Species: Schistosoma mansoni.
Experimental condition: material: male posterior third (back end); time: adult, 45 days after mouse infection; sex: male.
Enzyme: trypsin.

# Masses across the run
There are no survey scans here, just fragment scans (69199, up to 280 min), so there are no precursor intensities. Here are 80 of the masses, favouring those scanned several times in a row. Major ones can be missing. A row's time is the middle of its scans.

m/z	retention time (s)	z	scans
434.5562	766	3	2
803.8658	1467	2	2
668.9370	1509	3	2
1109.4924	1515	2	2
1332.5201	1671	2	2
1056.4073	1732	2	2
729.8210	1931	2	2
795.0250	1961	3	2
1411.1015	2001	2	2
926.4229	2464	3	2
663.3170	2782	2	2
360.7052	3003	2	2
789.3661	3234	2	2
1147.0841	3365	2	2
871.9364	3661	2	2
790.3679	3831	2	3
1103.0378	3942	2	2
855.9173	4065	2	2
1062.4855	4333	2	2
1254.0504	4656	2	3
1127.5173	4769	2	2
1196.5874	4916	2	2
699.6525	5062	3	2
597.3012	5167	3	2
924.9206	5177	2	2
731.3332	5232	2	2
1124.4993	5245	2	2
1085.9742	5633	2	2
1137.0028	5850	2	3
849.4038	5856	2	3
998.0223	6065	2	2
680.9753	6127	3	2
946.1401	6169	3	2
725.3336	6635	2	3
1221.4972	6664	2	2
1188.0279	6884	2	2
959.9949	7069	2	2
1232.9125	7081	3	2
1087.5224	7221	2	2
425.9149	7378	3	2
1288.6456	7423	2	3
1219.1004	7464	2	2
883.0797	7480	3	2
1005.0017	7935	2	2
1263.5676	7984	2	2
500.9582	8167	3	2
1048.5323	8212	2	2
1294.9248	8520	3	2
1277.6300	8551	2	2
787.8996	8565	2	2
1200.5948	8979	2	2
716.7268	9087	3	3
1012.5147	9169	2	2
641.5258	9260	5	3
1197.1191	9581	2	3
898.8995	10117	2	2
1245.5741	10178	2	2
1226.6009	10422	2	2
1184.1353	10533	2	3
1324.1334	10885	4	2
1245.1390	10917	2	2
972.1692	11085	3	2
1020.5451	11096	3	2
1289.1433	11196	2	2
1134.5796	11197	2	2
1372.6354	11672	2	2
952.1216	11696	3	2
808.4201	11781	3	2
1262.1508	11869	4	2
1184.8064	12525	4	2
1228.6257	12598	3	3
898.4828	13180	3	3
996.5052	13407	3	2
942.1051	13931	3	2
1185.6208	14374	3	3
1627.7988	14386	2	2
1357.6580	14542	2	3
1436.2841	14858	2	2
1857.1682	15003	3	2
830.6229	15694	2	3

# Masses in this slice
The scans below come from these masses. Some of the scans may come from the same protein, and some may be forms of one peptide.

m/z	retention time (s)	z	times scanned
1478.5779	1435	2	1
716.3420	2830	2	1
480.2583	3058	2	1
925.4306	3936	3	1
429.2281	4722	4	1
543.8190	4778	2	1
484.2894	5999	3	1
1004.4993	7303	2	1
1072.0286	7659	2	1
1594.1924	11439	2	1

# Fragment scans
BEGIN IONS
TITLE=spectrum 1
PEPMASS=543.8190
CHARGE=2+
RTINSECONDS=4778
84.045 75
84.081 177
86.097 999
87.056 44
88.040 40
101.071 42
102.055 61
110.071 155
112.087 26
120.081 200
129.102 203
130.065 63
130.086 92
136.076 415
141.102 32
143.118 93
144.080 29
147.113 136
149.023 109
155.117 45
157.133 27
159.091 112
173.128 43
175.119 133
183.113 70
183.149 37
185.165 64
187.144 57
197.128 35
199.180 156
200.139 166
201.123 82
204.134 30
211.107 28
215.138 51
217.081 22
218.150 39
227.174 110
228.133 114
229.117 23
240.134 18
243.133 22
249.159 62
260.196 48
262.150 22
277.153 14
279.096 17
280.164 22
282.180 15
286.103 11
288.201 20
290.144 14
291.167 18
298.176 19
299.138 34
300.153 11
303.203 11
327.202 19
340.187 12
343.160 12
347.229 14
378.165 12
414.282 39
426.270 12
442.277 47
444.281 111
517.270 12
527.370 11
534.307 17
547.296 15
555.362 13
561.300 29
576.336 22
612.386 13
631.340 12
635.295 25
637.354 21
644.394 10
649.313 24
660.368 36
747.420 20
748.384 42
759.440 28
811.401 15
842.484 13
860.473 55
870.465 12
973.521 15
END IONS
Candidates:
1. ILISSEPSLK | 75%
Protein: Putative mkiaa1688 protein (A0A5K4ELQ1), if the peptide is right
Ions assigned:
84.045 Imm-E-H2O
84.081 Imm-K-NH3
86.097 Imm-L/I
102.055 Imm-E
129.102 y1-H2O
130.086 y1-NH3
147.113 y1
199.180 a2
227.174 b2
260.196 y2
280.164 int PSL-H2O
298.176 int PSL
347.229 y3
426.270 y4-H2O
444.281 y4
860.473 y8

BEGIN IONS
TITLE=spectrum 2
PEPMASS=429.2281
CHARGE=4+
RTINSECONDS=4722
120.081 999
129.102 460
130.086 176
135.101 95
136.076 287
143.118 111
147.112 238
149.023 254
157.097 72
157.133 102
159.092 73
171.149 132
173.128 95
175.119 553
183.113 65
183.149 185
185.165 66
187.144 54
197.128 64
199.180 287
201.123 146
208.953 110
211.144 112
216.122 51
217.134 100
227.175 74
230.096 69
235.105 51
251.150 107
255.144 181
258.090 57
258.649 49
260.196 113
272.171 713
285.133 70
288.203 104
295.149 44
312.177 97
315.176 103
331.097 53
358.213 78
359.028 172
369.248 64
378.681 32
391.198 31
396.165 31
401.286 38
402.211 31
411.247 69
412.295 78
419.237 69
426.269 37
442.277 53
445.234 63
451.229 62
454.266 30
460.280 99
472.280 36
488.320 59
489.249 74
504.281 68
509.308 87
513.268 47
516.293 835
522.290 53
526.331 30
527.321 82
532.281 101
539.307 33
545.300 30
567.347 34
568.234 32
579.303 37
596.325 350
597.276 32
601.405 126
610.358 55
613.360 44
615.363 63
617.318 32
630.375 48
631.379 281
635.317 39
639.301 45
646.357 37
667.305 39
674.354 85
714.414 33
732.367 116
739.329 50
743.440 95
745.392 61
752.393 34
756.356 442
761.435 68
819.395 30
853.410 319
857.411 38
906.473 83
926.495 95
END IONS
Candidates:
1. LDKPIFFPC(cam)GQVHR | 99%
Protein: Uroporphyrinogen-III synthase (A0A3Q0KIB1)
Ions assigned:
120.081 Imm-F
175.119 y1
201.123 a2
295.149 y2-NH3
312.177 y2
358.213 int PIF
378.681 y6^2+
411.247 y3
426.269 a4
454.266 b4
539.307 y4
567.347 b5
579.303 y5-NH3
596.325 y5
714.414 b6
739.329 y6-NH3
756.356 y6
853.410 y7

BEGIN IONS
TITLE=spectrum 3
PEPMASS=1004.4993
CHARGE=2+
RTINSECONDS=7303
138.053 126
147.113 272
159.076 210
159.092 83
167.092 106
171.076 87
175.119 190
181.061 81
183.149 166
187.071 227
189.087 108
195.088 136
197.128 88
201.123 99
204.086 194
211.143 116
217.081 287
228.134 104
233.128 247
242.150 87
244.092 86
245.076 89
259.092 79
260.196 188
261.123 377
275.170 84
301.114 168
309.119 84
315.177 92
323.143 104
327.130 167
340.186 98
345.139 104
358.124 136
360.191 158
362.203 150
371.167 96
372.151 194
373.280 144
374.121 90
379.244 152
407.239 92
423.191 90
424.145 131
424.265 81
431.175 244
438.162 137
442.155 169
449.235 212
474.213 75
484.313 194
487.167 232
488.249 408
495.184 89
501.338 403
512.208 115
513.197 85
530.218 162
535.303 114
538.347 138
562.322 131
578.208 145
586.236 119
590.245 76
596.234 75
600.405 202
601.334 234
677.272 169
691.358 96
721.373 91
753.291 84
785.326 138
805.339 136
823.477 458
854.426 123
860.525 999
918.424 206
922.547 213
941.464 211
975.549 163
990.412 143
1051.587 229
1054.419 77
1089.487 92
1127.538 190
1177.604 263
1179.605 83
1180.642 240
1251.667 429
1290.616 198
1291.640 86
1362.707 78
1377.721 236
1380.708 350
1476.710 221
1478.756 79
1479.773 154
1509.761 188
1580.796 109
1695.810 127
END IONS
Candidates:
1. SAGENATSISDDPYVQILK | 99%
Protein: Uroporphyrinogen-III synthase (A0A3Q0KIB1)
Ions assigned:
147.113 y1
159.076 b2
260.196 y2
301.114 int GEN
327.130 b4-H2O
345.139 b4
360.191 int PYV
372.151 int AGEN
373.280 y3
431.175 int ISDD
442.155 b5-NH3
484.313 y4-NH3
488.249 int PYVQ
501.338 y4
512.208 b6-H2O
513.197 b6-NH3
530.218 b6
600.405 y5
601.334 int PYVQI
860.525 y7
918.424 b10
975.549 y8
1177.604 y10
1377.721 y12
1478.756 y13

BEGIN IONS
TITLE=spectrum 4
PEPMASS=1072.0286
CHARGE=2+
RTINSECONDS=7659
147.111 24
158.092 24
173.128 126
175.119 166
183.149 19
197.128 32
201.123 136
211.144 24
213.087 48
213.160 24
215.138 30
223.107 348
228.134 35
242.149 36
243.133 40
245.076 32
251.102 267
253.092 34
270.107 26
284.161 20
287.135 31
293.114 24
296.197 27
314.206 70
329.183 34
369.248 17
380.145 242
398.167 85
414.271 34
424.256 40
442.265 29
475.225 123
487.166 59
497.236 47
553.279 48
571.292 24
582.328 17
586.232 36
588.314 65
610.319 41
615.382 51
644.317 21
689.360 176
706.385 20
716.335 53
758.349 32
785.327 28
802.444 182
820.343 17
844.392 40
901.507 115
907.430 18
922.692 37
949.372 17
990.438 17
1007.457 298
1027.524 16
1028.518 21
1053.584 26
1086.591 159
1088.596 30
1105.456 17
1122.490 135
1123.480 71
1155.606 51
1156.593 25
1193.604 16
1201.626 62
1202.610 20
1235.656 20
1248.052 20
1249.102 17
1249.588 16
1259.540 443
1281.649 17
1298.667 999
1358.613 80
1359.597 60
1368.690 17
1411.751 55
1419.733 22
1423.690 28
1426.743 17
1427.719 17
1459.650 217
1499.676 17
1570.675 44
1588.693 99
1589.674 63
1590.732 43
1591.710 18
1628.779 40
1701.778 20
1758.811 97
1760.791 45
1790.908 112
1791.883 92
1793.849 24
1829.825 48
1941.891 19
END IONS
Candidates:
1. SLLAGLETVHDYQYSYQR | 99%
Protein: Eukaryotic translation initiation factor 3 subunit H (A0A3Q0KV84)
Ions assigned:
158.092 y1-NH3
173.128 a2
175.119 y1
201.123 b2
242.149 int LAG
296.197 b3-H2O
314.206 b3
414.271 a5
424.256 b5-H2O
442.265 b5
553.279 y4
716.335 y5
844.392 y6
990.438 y7-NH3
1007.457 y7
1028.518 y17^2+
1105.456 y8-NH3
1122.490 y8
1259.540 y9
1281.649 b12-H2O
1358.613 y10
1427.719 b13
1459.650 y11
1570.675 y12-H2O
1588.693 y12
1701.778 y13
1758.811 y14
1829.825 y15

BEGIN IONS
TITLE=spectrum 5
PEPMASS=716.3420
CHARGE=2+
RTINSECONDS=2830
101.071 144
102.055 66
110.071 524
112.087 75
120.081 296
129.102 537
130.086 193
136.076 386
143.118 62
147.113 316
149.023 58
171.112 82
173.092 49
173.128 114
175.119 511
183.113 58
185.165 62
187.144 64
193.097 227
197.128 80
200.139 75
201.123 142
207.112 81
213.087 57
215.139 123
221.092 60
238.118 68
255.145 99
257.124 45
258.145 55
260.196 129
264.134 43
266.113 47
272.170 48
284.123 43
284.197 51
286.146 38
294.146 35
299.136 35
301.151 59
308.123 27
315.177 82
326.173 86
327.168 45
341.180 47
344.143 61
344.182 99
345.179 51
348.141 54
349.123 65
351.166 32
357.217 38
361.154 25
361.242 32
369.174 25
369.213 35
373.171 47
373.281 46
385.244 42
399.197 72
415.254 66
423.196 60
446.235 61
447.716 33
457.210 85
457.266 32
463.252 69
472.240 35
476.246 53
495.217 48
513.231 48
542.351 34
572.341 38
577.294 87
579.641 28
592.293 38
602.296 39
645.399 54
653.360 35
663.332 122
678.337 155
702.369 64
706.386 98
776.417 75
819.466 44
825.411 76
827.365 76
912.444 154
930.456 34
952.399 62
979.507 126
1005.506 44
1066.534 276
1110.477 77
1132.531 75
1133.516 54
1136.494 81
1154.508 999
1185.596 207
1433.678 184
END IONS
Candidates:
1. NNHSC(cam)IIFSSPR | 99%
Protein: Uroporphyrinogen-III synthase (A0A3Q0KIB1)
Ions assigned:
110.071 Imm-H
112.087 Imm-R-NH3
120.081 Imm-F
175.119 y1
255.145 y2-NH3
272.170 y2
345.179 y6-NH3^2+
348.141 b3-H2O
349.123 b3-NH3
361.154 int SC(cam)I
446.235 y4
602.296 y10^2+
706.386 y6
819.466 y7
979.507 y8
1066.534 y9
1185.596 y10-H2O

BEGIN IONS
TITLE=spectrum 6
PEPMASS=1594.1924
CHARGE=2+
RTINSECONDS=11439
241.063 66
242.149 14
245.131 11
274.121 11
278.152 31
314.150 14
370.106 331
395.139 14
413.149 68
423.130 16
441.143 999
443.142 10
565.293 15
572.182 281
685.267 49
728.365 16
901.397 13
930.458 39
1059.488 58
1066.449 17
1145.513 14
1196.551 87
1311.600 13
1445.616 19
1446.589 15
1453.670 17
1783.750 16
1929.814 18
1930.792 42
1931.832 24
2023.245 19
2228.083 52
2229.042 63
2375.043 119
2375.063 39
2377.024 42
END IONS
Candidates: no reliable match

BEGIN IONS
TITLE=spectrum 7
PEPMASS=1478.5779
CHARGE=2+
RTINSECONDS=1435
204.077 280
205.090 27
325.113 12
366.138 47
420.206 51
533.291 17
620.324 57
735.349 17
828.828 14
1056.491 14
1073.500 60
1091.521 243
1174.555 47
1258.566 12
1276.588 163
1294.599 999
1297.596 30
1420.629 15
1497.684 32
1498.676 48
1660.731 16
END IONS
Candidates: unknown

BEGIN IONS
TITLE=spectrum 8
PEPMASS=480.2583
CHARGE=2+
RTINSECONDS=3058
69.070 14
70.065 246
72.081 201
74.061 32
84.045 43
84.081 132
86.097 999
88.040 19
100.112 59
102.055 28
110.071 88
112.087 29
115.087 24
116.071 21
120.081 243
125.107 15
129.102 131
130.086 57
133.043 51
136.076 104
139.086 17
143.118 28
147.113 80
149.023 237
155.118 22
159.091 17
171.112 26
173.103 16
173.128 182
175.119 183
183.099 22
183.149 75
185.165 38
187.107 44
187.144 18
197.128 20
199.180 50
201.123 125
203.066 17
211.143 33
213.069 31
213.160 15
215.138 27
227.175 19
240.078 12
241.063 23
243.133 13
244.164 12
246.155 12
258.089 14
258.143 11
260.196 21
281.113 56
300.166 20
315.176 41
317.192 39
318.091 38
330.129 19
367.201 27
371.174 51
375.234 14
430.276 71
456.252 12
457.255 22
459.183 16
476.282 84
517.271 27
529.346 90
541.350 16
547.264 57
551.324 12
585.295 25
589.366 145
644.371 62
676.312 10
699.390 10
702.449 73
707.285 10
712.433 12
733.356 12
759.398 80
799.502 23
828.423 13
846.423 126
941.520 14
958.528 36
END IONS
Candidates:
1. LSDDVLAAR | 90%
Protein: Eukaryotic translation initiation factor 3 subunit H (A0A3Q0KV84)
Ions assigned:
72.081 Imm-V
86.097 Imm-L/I
88.040 Imm-D
112.087 Imm-R-NH3
173.128 a2
175.119 y1
185.165 int VL-CO
201.123 b2
203.066 int SD
213.160 int VL
246.155 y2
300.166 y3-NH3
317.192 y3
318.091 int SDD
330.129 int DDV
430.276 y4
529.346 y5
644.371 y6
759.398 y7
828.423 y8-H2O
846.423 y8

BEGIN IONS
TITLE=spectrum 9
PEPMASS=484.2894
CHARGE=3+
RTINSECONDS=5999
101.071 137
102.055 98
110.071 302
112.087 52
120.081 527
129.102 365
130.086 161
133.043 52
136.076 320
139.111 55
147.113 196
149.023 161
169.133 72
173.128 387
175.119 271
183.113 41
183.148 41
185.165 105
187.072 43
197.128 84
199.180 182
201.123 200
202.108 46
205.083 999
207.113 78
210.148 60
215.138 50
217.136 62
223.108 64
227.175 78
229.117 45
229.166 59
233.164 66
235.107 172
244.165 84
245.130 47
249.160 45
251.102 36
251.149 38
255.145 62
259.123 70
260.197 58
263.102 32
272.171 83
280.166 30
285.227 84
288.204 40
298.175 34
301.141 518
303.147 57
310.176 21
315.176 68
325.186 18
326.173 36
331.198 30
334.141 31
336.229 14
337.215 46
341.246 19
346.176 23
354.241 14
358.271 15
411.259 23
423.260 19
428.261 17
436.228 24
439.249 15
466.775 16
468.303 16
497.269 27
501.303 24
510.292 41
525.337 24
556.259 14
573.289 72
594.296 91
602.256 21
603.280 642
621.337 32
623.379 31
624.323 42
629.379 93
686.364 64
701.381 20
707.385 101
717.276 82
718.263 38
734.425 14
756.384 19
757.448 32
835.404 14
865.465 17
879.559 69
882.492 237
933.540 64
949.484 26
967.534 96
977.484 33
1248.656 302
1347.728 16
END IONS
Candidates:
1. ILLTQPVLHNFR | 99%
Protein: Protein VAC14 homolog (A0A5K4F1H6)
Ions assigned:
101.071 Imm-Q
110.071 Imm-H
112.087 Imm-R-NH3
120.081 Imm-F
175.119 y1
199.180 a2
227.175 b2
436.228 y3
497.269 y8-NH3^2+
556.259 y4-NH3
573.289 y4
865.465 y7-NH3
882.492 y7

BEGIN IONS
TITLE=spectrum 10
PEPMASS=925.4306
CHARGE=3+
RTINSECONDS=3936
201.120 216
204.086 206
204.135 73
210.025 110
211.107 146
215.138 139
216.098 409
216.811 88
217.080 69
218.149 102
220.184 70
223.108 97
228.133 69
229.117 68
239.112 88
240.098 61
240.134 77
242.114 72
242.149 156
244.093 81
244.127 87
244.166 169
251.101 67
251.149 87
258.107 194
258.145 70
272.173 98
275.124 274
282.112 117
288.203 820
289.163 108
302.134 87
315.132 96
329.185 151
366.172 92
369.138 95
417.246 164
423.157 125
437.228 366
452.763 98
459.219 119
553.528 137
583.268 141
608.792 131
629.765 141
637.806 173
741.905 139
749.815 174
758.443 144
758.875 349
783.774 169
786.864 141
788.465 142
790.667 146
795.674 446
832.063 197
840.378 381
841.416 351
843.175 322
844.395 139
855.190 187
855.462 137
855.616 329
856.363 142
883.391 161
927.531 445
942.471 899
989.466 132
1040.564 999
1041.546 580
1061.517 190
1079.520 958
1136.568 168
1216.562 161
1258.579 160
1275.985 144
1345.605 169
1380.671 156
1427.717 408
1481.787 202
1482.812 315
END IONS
Candidates: unidentified

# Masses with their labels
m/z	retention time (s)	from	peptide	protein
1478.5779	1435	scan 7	no label	-
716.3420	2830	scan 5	NNHSC(cam)IIFSSPR	Uroporphyrinogen-III synthase (A0A3Q0KIB1)
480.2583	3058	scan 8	LSDDVLAAR	Eukaryotic translation initiation factor 3 subunit H (A0A3Q0KV84)
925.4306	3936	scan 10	no label	-
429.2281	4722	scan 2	LDKPIFFPC(cam)GQVHR	Uroporphyrinogen-III synthase (A0A3Q0KIB1)
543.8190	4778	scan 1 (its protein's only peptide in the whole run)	ILISSEPSLK (uncertain)	Putative mkiaa1688 protein (A0A5K4ELQ1), if the peptide is right (rests on one peptide)
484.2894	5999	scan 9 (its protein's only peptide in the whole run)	ILLTQPVLHNFR	Protein VAC14 homolog (A0A5K4F1H6) (rests on one peptide)
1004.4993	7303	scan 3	SAGENATSISDDPYVQILK	Uroporphyrinogen-III synthase (A0A3Q0KIB1)
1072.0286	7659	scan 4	SLLAGLETVHDYQYSYQR	Eukaryotic translation initiation factor 3 subunit H (A0A3Q0KV84)
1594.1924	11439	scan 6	no label	-

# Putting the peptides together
- Scans 2, 3 and 5: 3 peptides of Uroporphyrinogen-III synthase (A0A3Q0KIB1). These scans cover residues 8-26, 55-66 and 125-138 of its 250 residues.
- Scans 4 and 8: 2 peptides of Eukaryotic translation initiation factor 3 subunit H (A0A3Q0KV84). These scans cover residues 147-155 and 260-277 of its 351 residues.